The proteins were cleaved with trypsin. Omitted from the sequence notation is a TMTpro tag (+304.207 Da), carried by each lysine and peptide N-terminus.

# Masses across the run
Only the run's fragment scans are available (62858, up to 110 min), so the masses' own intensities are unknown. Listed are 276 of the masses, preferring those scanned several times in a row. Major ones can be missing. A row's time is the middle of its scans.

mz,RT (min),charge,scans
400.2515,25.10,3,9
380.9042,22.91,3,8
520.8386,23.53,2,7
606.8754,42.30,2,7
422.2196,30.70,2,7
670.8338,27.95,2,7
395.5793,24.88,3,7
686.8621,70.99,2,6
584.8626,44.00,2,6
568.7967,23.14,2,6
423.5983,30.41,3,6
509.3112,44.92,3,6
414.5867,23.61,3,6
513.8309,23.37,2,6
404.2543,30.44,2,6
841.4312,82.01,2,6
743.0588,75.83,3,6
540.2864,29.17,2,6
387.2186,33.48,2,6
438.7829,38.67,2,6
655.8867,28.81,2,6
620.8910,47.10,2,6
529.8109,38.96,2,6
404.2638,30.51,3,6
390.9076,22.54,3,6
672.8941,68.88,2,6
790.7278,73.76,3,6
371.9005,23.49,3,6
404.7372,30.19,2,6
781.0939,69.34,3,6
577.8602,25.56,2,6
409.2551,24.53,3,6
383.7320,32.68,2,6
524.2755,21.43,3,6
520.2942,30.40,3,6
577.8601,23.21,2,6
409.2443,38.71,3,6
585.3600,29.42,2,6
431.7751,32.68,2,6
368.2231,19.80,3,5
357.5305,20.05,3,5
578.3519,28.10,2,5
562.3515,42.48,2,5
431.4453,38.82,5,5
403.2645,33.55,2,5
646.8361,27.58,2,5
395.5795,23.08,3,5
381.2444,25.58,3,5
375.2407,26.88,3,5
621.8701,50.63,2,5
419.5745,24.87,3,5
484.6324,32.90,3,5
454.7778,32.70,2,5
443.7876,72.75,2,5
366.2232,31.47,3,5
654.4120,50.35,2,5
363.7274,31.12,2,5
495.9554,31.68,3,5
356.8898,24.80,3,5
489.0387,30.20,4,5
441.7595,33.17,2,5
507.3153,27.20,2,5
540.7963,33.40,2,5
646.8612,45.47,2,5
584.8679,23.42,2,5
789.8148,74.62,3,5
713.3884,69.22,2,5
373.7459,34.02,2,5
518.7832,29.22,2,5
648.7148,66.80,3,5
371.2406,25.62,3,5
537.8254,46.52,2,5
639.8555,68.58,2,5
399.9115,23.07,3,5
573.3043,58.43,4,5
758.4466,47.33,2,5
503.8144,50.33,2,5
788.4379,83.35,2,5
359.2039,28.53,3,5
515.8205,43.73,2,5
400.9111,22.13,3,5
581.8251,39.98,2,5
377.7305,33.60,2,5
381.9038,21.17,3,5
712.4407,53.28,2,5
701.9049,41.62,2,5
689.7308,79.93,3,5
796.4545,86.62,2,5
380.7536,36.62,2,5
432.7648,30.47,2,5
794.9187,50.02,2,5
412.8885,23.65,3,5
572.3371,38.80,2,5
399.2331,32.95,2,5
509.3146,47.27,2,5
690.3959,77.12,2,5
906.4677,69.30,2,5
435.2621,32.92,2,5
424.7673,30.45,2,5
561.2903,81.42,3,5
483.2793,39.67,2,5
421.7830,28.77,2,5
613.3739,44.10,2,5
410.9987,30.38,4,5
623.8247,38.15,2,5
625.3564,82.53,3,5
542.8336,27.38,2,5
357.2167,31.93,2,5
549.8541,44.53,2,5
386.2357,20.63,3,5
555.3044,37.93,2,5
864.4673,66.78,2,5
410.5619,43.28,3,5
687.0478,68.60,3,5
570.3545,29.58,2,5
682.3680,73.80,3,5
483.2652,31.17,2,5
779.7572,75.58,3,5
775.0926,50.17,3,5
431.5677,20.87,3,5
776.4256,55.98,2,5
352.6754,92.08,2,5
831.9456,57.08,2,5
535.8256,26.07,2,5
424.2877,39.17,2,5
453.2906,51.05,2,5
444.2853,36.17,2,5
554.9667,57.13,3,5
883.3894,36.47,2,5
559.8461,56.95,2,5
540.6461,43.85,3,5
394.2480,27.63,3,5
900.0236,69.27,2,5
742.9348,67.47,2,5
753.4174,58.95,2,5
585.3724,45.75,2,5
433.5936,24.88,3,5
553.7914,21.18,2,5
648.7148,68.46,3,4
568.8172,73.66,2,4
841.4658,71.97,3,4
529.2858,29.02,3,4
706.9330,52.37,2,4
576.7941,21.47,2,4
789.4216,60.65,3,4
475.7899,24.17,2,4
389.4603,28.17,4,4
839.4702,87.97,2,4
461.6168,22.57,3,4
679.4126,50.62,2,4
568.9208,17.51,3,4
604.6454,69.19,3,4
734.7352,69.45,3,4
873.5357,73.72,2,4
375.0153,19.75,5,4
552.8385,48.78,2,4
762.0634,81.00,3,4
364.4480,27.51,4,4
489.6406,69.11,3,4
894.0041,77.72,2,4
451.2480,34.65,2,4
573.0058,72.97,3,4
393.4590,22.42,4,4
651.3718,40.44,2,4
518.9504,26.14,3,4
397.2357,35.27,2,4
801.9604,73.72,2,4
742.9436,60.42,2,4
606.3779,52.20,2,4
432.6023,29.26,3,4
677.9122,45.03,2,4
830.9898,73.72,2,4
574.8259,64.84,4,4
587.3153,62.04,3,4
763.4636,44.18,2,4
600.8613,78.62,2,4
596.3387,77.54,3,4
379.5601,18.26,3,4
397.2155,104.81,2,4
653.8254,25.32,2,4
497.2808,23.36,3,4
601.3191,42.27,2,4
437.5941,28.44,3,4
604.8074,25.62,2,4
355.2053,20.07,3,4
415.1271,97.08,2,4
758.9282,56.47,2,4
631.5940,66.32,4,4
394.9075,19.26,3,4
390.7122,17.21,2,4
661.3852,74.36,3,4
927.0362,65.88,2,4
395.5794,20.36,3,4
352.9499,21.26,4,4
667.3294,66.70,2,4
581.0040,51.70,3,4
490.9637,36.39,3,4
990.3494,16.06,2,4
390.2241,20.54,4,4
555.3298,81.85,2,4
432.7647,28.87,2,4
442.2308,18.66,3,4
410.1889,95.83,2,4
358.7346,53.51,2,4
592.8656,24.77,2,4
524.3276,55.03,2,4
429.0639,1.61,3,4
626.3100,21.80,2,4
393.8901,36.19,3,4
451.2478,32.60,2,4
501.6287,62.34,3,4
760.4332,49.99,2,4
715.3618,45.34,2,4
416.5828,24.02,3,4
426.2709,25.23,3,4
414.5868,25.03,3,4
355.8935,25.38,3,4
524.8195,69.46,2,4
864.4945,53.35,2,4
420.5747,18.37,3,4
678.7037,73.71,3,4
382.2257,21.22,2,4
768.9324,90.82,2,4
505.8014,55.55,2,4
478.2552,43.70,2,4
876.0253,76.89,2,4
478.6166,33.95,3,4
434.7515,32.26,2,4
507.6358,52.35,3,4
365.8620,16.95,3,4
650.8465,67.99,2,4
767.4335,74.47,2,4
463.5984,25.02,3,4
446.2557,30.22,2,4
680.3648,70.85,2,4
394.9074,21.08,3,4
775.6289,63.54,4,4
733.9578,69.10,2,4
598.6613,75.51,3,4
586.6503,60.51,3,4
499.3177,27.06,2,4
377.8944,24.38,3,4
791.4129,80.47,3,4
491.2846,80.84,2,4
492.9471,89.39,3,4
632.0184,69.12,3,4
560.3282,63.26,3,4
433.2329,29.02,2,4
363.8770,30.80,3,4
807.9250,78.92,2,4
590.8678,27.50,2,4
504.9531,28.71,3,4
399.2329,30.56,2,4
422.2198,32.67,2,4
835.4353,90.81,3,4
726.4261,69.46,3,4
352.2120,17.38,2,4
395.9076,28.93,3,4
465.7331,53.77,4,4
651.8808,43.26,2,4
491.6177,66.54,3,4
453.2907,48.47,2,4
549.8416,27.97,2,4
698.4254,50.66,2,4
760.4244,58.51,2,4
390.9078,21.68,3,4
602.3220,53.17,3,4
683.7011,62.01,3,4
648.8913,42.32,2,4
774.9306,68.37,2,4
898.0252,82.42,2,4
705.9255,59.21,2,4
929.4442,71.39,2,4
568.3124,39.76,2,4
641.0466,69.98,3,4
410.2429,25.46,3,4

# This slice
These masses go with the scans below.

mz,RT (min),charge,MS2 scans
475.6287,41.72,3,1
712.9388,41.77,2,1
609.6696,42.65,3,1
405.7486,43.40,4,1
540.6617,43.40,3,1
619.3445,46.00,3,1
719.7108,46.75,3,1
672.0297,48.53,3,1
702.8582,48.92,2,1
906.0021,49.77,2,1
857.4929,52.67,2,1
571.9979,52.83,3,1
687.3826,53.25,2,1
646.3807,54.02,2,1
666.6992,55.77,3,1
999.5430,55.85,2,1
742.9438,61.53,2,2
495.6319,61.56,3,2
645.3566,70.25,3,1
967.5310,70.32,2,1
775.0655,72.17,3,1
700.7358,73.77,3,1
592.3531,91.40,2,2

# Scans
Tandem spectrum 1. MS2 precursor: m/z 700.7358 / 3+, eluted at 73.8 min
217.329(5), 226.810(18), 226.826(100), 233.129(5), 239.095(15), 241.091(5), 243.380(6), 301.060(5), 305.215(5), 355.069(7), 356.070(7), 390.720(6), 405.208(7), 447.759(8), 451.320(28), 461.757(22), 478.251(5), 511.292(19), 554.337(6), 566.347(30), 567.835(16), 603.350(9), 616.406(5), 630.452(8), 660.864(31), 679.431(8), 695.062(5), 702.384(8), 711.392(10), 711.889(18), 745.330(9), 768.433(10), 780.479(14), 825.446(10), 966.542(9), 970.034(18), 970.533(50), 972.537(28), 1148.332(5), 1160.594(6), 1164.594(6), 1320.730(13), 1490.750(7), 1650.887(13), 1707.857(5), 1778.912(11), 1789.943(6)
Peaks accounted for:
451.320: y1 +K
566.347: y2 +D
679.431: y3 +I
780.479: y4 +T
966.542: y6 +AD
461.757: b5²⁺
511.292: b6²⁺ +V
567.835: b7²⁺ +I
603.350: b8²⁺ +A
1320.730: b9 +D
660.864: b9²⁺
711.392: b10²⁺ +T
825.446: b12²⁺ +ID
702.384: b10-H2O²⁺
695.062: parent-NH3³⁺
305.215: intact tag
Peptide: GRFQEVIADTIDK (firm)

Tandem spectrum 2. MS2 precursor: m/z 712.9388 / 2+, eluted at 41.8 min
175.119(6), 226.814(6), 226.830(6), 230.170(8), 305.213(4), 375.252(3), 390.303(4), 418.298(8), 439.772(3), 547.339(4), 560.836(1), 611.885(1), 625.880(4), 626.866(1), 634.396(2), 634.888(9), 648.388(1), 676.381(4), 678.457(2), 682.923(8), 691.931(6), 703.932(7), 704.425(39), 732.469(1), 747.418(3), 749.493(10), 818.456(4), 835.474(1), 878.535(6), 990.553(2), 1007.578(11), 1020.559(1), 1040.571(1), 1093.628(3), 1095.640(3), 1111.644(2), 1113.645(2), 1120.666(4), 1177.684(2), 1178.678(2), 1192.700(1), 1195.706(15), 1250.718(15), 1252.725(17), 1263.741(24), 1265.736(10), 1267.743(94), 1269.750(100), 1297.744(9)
Peaks accounted for:
175.119: y1 +R
678.457: y3 +AK
749.493: y4 +A
375.252: y4²⁺
878.535: y5 +E
439.772: y5²⁺
1007.578: y6 +E
418.298: b1 +L
547.339: b2 +E
676.381: b3 +E
747.418: b4 +A
818.456: b5 +A
625.880: b6²⁺ +K
732.469: y4-NH3
990.553: y6-NH3
390.303: a1
648.388: a3
703.932: parent-H2O²⁺
704.425: parent-NH3²⁺
305.213: intact tag
Peptide: LEEAAKR (firm)

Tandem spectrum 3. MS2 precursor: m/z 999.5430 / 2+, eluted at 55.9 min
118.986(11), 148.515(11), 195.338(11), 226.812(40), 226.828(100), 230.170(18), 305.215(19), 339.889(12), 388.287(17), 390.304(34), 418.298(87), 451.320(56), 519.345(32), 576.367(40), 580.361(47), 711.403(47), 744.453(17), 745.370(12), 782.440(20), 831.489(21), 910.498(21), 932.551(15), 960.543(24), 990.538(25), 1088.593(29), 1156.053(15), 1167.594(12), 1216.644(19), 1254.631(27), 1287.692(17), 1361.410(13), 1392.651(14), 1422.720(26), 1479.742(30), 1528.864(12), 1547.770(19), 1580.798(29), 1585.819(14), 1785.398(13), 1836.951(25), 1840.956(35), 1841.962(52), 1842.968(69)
Peaks accounted for:
451.320: y1 +K
580.361: y2 +E
711.403: y3 +M
782.440: y4 +A
910.498: y5 +Q
1167.594: y7 +EQ
1254.631: y8 +S
1422.720: y10 +PA
1479.742: y11 +G
1580.798: y12 +T
418.298: b1 +L
519.345: b2 +T
576.367: b3 +G
744.453: b5 +PA
831.489: b6 +S
1088.593: b8 +EQ
1216.644: b9 +Q
1287.692: b10 +A
1547.770: b12 +ME
390.304: a1
990.538: parent-H2O²⁺
305.215: intact tag
Peptide: LTGPASEQQAMEK (firm)

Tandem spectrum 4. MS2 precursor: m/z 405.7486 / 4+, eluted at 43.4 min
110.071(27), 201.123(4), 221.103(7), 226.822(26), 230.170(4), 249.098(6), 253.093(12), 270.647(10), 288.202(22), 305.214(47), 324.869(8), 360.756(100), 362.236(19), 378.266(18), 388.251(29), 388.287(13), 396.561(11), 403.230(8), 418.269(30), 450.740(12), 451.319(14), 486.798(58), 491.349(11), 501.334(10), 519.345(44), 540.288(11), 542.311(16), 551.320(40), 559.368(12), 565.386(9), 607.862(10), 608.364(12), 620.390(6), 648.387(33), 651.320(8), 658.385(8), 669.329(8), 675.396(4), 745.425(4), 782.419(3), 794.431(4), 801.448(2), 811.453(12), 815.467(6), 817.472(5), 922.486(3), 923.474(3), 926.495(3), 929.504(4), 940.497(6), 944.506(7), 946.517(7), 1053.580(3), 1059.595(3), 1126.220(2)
Peaks accounted for:
451.319: y1 +K
360.756: y3²⁺ +LR
418.269: y4²⁺ +D
486.798: y5²⁺ +H
324.869: y5³⁺
551.320: y6²⁺ +E
607.862: y7²⁺ +I
519.345: b2 +TI
648.387: b3 +E
450.740: b5²⁺ +HD
542.311: y6-H2O²⁺
501.334: b2-H2O
378.266: a1
491.349: a2
620.390: a3
253.093: internal HD
110.071: imm. H
305.214: intact tag
608.364: y7²⁺+i
Peptide: TIEHDLRK (firm)

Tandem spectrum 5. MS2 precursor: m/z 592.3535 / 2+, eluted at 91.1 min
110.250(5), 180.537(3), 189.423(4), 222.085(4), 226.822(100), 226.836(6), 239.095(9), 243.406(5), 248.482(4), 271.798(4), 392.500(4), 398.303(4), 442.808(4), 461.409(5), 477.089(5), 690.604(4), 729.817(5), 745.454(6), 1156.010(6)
Peaks accounted for: no assignments
Peptide: no confident match

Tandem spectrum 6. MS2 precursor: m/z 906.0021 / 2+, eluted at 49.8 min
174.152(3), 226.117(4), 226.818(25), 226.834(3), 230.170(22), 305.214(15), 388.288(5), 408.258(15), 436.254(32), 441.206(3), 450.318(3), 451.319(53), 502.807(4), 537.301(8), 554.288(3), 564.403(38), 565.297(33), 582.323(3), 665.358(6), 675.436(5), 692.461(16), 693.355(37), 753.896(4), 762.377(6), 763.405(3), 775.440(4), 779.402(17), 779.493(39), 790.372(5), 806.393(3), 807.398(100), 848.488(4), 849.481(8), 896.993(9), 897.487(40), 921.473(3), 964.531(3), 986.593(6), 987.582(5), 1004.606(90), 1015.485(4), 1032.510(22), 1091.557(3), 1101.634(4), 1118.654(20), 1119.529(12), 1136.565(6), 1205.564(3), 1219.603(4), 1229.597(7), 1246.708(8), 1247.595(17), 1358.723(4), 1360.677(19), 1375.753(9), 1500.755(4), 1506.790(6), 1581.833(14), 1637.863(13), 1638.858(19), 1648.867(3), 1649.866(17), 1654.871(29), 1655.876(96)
Peaks accounted for:
451.319: y1 +K
564.403: y2 +L
692.461: y3 +Q
779.493: y4 +S
1004.606: y6 +PQ
502.807: y6²⁺
1118.654: y7 +N
1246.708: y8 +Q
1375.753: y9 +E
436.254: b1 +M
565.297: b2 +E
693.355: b3 +Q
807.398: b4 +N
1032.510: b6 +PQ
1247.595: b8 +SQ
1360.677: b9 +L
675.436: y3-NH3
986.593: y6-H2O
987.582: y6-NH3
1358.723: y9-NH3
790.372: b4-NH3
1015.485: b6-NH3
1229.597: b8-H2O
408.258: a1
537.301: a2
665.358: a3
779.402: a4
1219.603: a8
896.993: parent-H2O²⁺
897.487: parent-NH3²⁺
226.117: internal PQ
441.206: internal PQSQ
305.214: intact tag
Peptide: MEQNPQSQLK (firm)

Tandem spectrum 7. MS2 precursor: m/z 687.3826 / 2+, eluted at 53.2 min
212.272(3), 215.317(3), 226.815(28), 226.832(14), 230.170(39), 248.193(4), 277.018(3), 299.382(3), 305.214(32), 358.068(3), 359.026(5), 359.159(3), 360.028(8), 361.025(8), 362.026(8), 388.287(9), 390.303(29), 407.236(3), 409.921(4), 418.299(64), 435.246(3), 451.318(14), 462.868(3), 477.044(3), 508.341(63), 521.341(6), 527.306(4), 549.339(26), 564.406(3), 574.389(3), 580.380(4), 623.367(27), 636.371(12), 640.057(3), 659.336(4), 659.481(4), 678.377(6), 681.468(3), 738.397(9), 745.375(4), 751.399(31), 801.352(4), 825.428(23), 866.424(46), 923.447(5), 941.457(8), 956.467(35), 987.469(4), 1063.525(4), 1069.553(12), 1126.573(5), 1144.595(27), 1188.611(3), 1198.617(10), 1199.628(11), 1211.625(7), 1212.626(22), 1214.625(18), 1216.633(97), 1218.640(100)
Peaks accounted for:
451.318: y1 +K
508.341: y2 +G
623.367: y3 +D
738.397: y4 +D
825.428: y5 +S
956.467: y6 +M
418.299: b1 +L
549.339: b2 +M
636.371: b3 +S
751.399: b4 +D
866.424: b5 +D
923.447: b6 +G
390.303: a1
521.341: a2
678.377: parent-H2O²⁺
305.214: intact tag
Peptide: LMSDDGK (firm)

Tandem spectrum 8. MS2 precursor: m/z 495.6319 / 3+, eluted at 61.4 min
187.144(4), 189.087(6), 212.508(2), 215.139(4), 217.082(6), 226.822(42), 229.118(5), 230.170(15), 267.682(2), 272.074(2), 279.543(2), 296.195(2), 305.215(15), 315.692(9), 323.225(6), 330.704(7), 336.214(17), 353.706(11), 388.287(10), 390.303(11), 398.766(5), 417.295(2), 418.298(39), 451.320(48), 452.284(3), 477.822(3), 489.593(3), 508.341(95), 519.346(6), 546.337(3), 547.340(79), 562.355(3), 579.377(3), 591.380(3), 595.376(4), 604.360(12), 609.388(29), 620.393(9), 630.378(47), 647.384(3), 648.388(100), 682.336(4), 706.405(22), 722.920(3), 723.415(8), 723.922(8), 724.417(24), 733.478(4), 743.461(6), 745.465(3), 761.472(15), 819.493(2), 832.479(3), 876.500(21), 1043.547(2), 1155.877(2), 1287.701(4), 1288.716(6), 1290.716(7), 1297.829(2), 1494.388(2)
Peaks accounted for:
451.320: y1 +K
508.341: y2 +G
609.388: y3 +T
724.417: y4 +D
418.298: b1 +L
547.340: b2 +E
648.388: b3 +T
761.472: b4 +L
876.500: b5 +D
591.380: y3-H2O
296.195: y3-H2O²⁺
706.405: y4-H2O
353.706: y4-H2O²⁺
819.493: y5-H2O
630.378: b3-H2O
743.461: b4-H2O
390.303: a1
519.346: a2
620.393: a3
733.478: a4
187.144: internal TL-CO
189.087: internal DT-CO
215.139: internal TL
217.082: internal DT
229.118: internal LD
305.215: intact tag
Peptide: LETLDTGK (firm)

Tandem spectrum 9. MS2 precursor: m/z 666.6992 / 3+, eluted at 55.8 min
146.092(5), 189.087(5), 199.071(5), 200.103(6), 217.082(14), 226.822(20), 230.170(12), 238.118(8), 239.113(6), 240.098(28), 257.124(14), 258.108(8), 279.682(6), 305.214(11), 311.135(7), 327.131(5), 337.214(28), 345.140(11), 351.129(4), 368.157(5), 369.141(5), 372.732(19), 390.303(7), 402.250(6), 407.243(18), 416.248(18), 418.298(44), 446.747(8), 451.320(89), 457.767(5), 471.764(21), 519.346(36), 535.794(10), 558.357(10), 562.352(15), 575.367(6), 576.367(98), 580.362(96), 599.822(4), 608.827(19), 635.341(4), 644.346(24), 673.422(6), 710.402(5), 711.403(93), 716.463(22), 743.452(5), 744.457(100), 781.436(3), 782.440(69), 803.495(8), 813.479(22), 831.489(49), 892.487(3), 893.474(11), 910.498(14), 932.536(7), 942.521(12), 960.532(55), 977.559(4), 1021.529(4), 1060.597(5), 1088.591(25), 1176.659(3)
Same neutral mass as scan 3, at another charge and at about the same time. Recurring here: that scan's b5, b6, b8, y1, y2, y3, y4 and y5.
Peaks accounted for:
451.320: y1 +K
580.362: y2 +E
711.403: y3 +M
782.440: y4 +A
910.498: y5 +Q
418.298: b1 +L
519.346: b2 +T
576.367: b3 +G
673.422: b4 +P
744.457: b5 +A
831.489: b6 +S
960.532: b7 +E
1088.591: b8 +Q
562.352: y2-H2O
892.487: y5-H2O
893.474: y5-NH3
446.747: y5-H2O²⁺
1021.529: y6-NH3
558.357: b3-H2O
813.479: b6-H2O
942.521: b7-H2O
390.303: a1
716.463: a5
803.495: a6
932.536: a7
1060.597: a8
189.087: internal SE-CO
199.071: internal SE-H2O
200.103: internal QA
217.082: internal SE
240.098: internal EQ-H2O
257.124: internal QQ
258.108: internal EQ
327.131: internal SEQ-H2O
345.140: internal SEQ
305.214: intact tag
Peptide: LTGPASEQQAMEK (firm)

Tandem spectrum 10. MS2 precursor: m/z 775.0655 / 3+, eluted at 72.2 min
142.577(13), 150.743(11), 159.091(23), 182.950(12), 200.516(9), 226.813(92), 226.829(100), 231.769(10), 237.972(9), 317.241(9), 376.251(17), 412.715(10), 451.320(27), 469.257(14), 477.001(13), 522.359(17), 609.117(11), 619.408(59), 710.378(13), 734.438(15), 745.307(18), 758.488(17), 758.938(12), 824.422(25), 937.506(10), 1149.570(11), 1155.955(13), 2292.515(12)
Peaks accounted for:
451.320: y1 +K
522.359: y2 +A
619.408: y3 +P
734.438: y4 +D
376.251: b1 +A
710.378: b4 +YGN
824.422: b5 +N
937.506: b6 +L
159.091: imm. W
Peptide: AYGNNLYSEWSDPAK (firm)

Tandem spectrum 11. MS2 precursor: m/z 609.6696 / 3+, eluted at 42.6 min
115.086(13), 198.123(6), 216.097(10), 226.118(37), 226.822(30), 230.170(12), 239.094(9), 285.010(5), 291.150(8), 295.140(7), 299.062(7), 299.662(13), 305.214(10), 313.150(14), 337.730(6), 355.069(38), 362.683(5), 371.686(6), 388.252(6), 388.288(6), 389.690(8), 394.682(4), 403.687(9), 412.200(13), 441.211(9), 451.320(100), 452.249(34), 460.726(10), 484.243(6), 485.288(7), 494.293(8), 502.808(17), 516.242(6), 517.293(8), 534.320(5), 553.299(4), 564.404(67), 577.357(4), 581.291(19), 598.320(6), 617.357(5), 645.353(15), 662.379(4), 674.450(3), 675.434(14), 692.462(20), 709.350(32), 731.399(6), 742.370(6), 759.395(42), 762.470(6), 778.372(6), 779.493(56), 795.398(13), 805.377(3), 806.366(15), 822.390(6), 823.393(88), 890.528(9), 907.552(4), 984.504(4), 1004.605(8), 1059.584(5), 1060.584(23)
Compared with scan 6, this peptide measures about 16.00 Da heavier. Shared peaks include that scan's y1, y2, y3, y4, y6 and y6²⁺. Shifted by that mass: that scan's b1 to 452.249, b2 to 581.291, b3 to 709.350, b4 to 823.393.
Peaks accounted for:
451.320: y1 +K
564.404: y2 +L
692.462: y3 +Q
779.493: y4 +S
907.552: y5 +Q
1004.605: y6 +P
502.808: y6²⁺
452.249: b1 +M(ox)
581.291: b2 +E
709.350: b3 +Q
823.393: b4 +N
674.450: y3-H2O
675.434: y3-NH3
762.470: y4-NH3
890.528: y5-NH3
494.293: y6-NH3²⁺
517.293: b2-CH4SO
645.353: b3-CH4SO
759.395: b4-CH4SO
805.377: b4-H2O
806.366: b4-NH3
984.504: b6-CH4SO
553.299: a2
795.398: a4
198.123: internal PQ-CO
216.097: internal QS
226.118: internal PQ
295.140: internal PQS-H2O
313.150: internal PQS
441.211: internal PQSQ
305.214: intact tag
Peptide: M(ox)EQNPQSQLK (firm)

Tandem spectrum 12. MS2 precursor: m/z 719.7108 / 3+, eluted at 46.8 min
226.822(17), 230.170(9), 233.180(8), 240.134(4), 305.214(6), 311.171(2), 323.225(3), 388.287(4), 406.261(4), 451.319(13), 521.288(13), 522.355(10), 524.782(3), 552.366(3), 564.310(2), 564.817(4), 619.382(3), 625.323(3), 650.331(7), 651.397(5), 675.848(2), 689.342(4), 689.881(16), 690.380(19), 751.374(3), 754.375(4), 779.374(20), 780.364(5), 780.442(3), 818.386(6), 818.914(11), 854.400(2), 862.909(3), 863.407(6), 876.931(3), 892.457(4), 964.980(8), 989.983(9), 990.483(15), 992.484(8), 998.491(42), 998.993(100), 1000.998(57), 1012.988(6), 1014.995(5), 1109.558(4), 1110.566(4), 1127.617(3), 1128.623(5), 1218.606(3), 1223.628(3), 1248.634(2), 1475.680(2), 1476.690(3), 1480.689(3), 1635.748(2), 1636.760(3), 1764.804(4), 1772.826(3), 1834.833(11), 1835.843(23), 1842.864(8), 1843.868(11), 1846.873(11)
Peaks accounted for:
451.319: y1 +K
522.355: y2 +A
651.397: y3 +E
780.442: y4 +E
1109.558: y7 +AEE
689.881: y9²⁺ +IR
818.914: y11²⁺ +EE
406.261: b1 +T
521.288: b2 +D
650.331: b3 +E
779.374: b4 +E
892.457: b5 +I
524.782: b6²⁺ +R
1248.634: b8 +AE
689.342: b9²⁺ +E
1635.748: b11 +EE
818.386: b11²⁺
751.374: a4
305.214: intact tag
690.380: y9²⁺+i
1110.566: y7+i
1636.760: b11+i
Peptide: TDEEIRAEEEEAK (firm)

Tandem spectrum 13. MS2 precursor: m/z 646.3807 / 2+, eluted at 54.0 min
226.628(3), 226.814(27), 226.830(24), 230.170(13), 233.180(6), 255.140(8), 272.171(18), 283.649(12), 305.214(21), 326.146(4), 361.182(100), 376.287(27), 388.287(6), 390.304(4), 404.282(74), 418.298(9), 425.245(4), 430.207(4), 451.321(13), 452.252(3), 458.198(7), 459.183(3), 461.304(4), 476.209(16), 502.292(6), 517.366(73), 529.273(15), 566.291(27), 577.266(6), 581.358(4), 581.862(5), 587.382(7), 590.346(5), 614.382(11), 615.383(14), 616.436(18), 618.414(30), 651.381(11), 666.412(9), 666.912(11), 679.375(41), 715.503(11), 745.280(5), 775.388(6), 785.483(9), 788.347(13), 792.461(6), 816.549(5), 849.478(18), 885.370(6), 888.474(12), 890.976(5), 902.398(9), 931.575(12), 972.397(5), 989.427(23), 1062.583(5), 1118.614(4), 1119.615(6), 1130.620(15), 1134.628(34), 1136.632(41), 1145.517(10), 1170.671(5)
Peaks accounted for:
361.182: y3 +GER
476.209: y4 +D
775.388: y7 +VVT
888.474: y8 +I
404.282: b1 +V
517.366: b2 +I
616.436: b3 +V
715.503: b4 +V
816.549: b5 +T
931.575: b6 +D
458.198: y4-H2O
459.183: y4-NH3
376.287: a1
305.214: intact tag
Peptide: VIVVTDGER (firm)
Probably mixed in: M(ox)GGLLGVSNGSDQEPR (3+), giving y2 272.171, y4 529.273, b3 566.291, b4 679.375, y7 788.347, b5 792.461, b6 849.478, y8 902.398, y9 989.427, y11 1145.517

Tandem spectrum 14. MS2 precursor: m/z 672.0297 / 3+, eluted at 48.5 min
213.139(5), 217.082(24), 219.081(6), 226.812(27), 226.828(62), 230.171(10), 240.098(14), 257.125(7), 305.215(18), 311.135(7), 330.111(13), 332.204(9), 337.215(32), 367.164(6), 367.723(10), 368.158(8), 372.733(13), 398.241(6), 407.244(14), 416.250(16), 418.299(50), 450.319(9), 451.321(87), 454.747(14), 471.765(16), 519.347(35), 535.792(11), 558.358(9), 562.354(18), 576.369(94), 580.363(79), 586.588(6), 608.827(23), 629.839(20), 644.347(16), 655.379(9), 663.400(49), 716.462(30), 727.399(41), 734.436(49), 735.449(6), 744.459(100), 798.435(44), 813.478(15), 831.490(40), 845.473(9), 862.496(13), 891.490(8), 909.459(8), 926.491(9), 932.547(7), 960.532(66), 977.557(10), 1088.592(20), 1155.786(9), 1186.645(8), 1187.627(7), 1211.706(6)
Relative to scan 9, this peptide measures about 15.99 Da heavier. Recurring here: that scan's b2, b3, b5, b6, b7, b8, y1 and y2. Moved by the same mass: that scan's y3 to 727.399, y4 to 798.435, y5 to 926.491.
Peaks accounted for:
451.321: y1 +K
580.363: y2 +E
727.399: y3 +M(ox)
798.435: y4 +A
926.491: y5 +Q
418.299: b1 +L
519.347: b2 +T
576.369: b3 +G
744.459: b5 +PA
831.490: b6 +S
960.532: b7 +E
1088.592: b8 +Q
562.354: y2-H2O
663.400: y3-CH4SO
734.436: y4-CH4SO
862.496: y5-CH4SO
454.747: y5-H2O²⁺
558.358: b3-H2O
813.478: b6-H2O
716.462: a5
217.082: internal SE
219.081: internal AM(ox)
257.125: internal QQ
305.215: intact tag
Peptide: LTGPASEQQAM(ox)EK (firm)

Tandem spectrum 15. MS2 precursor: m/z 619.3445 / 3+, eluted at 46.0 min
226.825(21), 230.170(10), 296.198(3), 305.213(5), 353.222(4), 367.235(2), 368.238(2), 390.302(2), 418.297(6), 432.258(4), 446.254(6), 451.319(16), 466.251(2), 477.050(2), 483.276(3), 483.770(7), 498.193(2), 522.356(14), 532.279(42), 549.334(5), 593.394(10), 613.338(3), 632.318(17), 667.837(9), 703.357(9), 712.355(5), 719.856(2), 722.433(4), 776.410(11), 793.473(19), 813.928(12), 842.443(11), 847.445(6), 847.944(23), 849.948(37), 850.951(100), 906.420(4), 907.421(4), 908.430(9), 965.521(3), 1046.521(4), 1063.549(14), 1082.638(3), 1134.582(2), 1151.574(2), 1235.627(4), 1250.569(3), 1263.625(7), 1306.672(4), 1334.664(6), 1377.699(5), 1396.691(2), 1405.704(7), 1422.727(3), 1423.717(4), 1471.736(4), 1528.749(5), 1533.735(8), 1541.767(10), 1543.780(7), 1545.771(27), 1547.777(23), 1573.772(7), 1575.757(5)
Peaks accounted for:
451.319: y1 +K
522.356: y2 +A
593.394: y3 +A
722.433: y4 +E
793.473: y5 +A
965.521: y7 +GD
1151.574: y9 +GE
719.856: y11²⁺ +MR
418.297: b1 +I
549.334: b2 +M
353.222: b3²⁺ +R
446.254: b5²⁺ +GE
1063.549: b7 +GD
532.279: b7²⁺
1134.582: b8 +A
1263.625: b9 +E
632.318: b9²⁺
1334.664: b10 +A
667.837: b10²⁺
1405.704: b11 +A
703.357: b11²⁺
466.251: b6-NH3²⁺
1046.521: b7-NH3
390.302: a1
1235.627: a9
1306.672: a10
1377.699: a11
613.338: parent-H2O³⁺
305.213: intact tag
Peptide: IMRGEGDAEAAK (firm)

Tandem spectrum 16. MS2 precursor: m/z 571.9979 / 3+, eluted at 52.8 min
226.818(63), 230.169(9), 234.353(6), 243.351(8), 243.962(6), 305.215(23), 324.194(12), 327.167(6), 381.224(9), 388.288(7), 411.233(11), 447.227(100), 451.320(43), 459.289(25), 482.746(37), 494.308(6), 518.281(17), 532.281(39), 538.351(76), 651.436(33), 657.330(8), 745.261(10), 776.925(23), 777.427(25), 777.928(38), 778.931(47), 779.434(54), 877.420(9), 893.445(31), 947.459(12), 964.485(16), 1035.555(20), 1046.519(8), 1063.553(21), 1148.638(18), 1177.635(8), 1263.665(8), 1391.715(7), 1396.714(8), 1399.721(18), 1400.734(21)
Peaks accounted for:
451.320: y1 +K
538.351: y2 +S
651.436: y3 +I
324.194: b3²⁺ +RGE
893.445: b5 +MD
447.227: b5²⁺
964.485: b6 +A
482.746: b6²⁺
1063.553: b7 +V
532.281: b7²⁺
1263.665: b9 +IS
947.459: b6-NH3
1046.519: b7-NH3
1035.555: a7
305.215: intact tag
Peptide: RGEMDAVISK (firm)

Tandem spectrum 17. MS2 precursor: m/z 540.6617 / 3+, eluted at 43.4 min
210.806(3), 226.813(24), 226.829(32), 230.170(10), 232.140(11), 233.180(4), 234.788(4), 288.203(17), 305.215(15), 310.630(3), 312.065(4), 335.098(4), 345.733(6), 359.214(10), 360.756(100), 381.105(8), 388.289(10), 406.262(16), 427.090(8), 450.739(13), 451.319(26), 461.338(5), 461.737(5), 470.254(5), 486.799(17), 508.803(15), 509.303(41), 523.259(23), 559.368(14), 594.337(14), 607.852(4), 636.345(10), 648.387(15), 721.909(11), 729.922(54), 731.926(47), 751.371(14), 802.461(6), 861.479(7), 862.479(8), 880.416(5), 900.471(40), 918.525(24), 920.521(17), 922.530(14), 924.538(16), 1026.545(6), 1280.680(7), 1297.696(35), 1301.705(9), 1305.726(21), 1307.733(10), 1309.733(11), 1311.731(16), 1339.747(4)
The same neutral mass as scan 4, at another charge and at about the same time. Shared peaks include that scan's b3, b5²⁺, y1, y3²⁺ and y5²⁺.
Peaks accounted for:
451.319: y1 +K
360.756: y3²⁺ +LR
486.799: y5²⁺ +HD
406.262: b1 +T
648.387: b3 +IE
900.471: b5 +HD
450.739: b5²⁺
305.215: intact tag
Peptide: TIEHDLRK (fair)

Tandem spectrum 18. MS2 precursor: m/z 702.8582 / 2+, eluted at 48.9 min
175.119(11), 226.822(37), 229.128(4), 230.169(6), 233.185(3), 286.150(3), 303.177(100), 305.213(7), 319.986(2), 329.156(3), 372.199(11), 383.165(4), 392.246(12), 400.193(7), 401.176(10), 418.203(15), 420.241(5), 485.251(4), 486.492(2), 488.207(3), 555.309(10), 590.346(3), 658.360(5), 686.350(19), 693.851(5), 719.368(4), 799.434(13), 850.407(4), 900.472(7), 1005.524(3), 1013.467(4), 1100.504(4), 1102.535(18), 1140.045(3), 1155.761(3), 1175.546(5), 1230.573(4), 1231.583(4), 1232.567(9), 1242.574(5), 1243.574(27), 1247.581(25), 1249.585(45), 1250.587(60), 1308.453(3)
Peaks accounted for:
175.119: y1 +R
303.177: y3 +GA
418.203: y4 +N(deam)
719.368: y7 +ITS
850.407: y8 +M
1013.467: y9 +Y
392.246: b1 +S
555.309: b2 +Y
686.350: b3 +M
799.434: b4 +I
900.472: b5 +T
1102.535: b7 +SN(deam)
229.128: y2-NH3
286.150: y3-NH3
400.193: y4-H2O
401.176: y4-NH3
488.207: y5-NH3
658.360: a3
693.851: parent-H2O²⁺
305.213: intact tag
Peptide: SYMITSN(deam)GAR (firm)

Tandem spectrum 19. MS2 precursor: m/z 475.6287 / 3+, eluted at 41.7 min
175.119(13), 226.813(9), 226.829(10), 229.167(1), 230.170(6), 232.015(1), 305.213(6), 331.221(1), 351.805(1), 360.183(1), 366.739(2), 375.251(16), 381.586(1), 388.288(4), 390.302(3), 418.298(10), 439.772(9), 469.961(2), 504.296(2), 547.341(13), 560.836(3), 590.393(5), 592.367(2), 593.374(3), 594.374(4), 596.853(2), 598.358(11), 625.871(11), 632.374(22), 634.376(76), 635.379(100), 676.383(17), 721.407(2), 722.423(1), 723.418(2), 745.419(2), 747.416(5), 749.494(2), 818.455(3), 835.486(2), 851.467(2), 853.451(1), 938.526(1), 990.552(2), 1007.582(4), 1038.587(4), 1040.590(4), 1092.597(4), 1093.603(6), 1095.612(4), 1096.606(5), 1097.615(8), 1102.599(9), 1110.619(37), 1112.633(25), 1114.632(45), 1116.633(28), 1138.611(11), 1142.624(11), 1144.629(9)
The same neutral mass as scan 2, at another charge and at about the same time. Recurring here: scan 2's b3, b4, b5, y1, y4, y4²⁺, y5²⁺ and y6.
Peaks accounted for:
175.119: y1 +R
749.494: y4 +AAK
375.251: y4²⁺
439.772: y5²⁺ +E
1007.582: y6 +E
504.296: y6²⁺
418.298: b1 +L
547.341: b2 +E
676.383: b3 +E
747.416: b4 +A
818.455: b5 +A
590.393: y2-NH3
331.221: y3-NH3²⁺
366.739: y4-NH3²⁺
990.552: y6-NH3
390.302: a1
305.213: intact tag
Peptide: LEEAAKR (firm)

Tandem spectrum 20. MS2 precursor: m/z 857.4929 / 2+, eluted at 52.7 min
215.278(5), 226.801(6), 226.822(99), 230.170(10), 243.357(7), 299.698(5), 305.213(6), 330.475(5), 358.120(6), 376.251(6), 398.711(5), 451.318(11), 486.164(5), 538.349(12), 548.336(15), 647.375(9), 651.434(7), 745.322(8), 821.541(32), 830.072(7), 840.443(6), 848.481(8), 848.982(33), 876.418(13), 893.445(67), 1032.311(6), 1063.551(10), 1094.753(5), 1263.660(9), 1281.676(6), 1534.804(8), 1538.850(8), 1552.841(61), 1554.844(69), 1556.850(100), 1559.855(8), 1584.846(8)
Same neutral mass as scan 16, in a different charge state and at about the same time. Recurring here: scan 16's b5, b7, b9, y1, y2 and y3.
Peaks accounted for:
451.318: y1 +K
538.349: y2 +S
651.434: y3 +I
821.541: y5 +AV
647.375: b3 +RGE
893.445: b5 +MD
1063.551: b7 +AV
1263.660: b9 +IS
876.418: b5-NH3
848.481: parent-H2O²⁺
848.982: parent-NH3²⁺
305.213: intact tag
Peptide: RGEMDAVISK (firm)

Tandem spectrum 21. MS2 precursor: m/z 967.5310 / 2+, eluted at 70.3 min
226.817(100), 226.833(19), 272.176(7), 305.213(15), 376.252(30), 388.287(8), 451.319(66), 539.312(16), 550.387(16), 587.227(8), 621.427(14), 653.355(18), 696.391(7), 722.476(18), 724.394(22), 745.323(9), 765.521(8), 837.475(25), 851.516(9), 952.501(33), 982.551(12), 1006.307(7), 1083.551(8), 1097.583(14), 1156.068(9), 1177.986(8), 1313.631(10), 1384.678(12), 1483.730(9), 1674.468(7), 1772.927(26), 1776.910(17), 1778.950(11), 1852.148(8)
Peaks accounted for:
451.319: y1 +K
550.387: y2 +V
621.427: y3 +A
722.476: y4 +T
851.516: y5 +E
982.551: y6 +M
1097.583: y7 +D
376.252: b1 +A
539.312: b2 +Y
653.355: b3 +N
724.394: b4 +A
837.475: b5 +L
952.501: b6 +D
1083.551: b7 +M
1313.631: b9 +ET
1384.678: b10 +A
1483.730: b11 +V
305.213: intact tag
Peptide: AYNALDMETAVK (firm)

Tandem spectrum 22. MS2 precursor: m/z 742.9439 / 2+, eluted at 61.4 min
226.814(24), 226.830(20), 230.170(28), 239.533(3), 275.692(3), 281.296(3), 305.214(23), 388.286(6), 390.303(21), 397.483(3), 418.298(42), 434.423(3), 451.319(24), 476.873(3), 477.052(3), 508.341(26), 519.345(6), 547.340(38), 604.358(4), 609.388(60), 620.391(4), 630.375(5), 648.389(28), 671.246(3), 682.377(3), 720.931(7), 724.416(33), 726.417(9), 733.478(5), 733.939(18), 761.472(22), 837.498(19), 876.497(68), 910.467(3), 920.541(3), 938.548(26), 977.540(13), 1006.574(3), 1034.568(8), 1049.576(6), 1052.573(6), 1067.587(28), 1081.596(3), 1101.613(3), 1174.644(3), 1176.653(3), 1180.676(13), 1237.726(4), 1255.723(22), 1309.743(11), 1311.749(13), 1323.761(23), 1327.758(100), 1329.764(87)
Same neutral mass as scan 8, at another charge and at about the same time. Recurring here: scan 8's b2, b3, b4, b5, y1, y2, y3 and y4.
Peaks accounted for:
451.319: y1 +K
508.341: y2 +G
609.388: y3 +T
724.416: y4 +D
837.498: y5 +L
938.548: y6 +T
1067.587: y7 +E
418.298: b1 +L
547.340: b2 +E
648.389: b3 +T
761.472: b4 +L
876.497: b5 +D
977.540: b6 +T
1034.568: b7 +G
920.541: y6-H2O
1049.576: y7-H2O
630.375: b3-H2O
390.303: a1
519.345: a2
620.391: a3
733.478: a4
1006.574: a7
733.939: parent-H2O²⁺
305.214: intact tag
Peptide: LETLDTGK (firm)

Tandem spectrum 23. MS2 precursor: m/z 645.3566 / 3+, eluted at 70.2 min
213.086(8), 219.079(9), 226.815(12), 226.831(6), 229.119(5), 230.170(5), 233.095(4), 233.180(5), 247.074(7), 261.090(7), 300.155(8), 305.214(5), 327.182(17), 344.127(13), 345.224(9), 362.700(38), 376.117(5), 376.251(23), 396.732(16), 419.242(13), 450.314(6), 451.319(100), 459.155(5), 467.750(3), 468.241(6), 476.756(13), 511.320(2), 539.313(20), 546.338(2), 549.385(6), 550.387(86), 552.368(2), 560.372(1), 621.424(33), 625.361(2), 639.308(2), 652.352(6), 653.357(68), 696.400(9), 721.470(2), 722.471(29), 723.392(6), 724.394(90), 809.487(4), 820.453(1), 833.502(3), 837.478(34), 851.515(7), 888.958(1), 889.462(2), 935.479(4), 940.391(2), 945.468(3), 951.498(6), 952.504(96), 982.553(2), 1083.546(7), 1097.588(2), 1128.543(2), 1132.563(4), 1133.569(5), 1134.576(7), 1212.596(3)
The same neutral mass as scan 21, at another charge and at about the same time. Recurring here: that scan's b7, y1, y2, y3, y4, y5, y6 and y7.
Peaks accounted for:
451.319: y1 +K
550.387: y2 +V
621.424: y3 +A
722.471: y4 +T
851.515: y5 +E
982.553: y6 +M
1097.588: y7 +D
376.251: b1 +A
539.313: b2 +Y
653.357: b3 +N
724.394: b4 +A
837.478: b5 +L
952.504: b6 +D
1083.546: b7 +M
1212.596: b8 +E
833.502: y5-H2O
820.453: b5-NH3
935.479: b6-NH3
511.320: a2
625.361: a3
696.400: a4
809.487: a5
219.079: internal DM-CO
229.119: internal LD
233.095: internal ME-CO
247.074: internal DM
261.090: internal ME
300.155: internal ALD
376.117: internal DME
305.214: intact tag
Peptide: AYNALDMETAVK (firm)

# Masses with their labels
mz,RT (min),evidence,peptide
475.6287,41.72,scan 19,LEEAAKR
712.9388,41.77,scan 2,LEEAAKR
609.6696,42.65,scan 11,M(ox)EQNPQSQLK
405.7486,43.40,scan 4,TIEHDLRK
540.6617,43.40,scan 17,TIEHDLRK (uncertain)
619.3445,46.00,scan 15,IMRGEGDAEAAK
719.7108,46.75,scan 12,TDEEIRAEEEEAK
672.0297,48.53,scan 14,LTGPASEQQAM(ox)EK
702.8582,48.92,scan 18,SYMITSN(deam)GAR
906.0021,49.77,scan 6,MEQNPQSQLK
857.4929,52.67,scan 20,RGEMDAVISK
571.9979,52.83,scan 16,RGEMDAVISK
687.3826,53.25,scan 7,LMSDDGK
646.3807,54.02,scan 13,VIVVTDGER
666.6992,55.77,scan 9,LTGPASEQQAMEK
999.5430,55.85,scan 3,LTGPASEQQAMEK
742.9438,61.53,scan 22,LETLDTGK
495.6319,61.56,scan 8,LETLDTGK
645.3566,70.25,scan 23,AYNALDMETAVK
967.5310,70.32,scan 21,AYNALDMETAVK
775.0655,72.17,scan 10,AYGNNLYSEWSDPAK
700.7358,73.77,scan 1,GRFQEVIADTIDK
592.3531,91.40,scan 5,unlabelled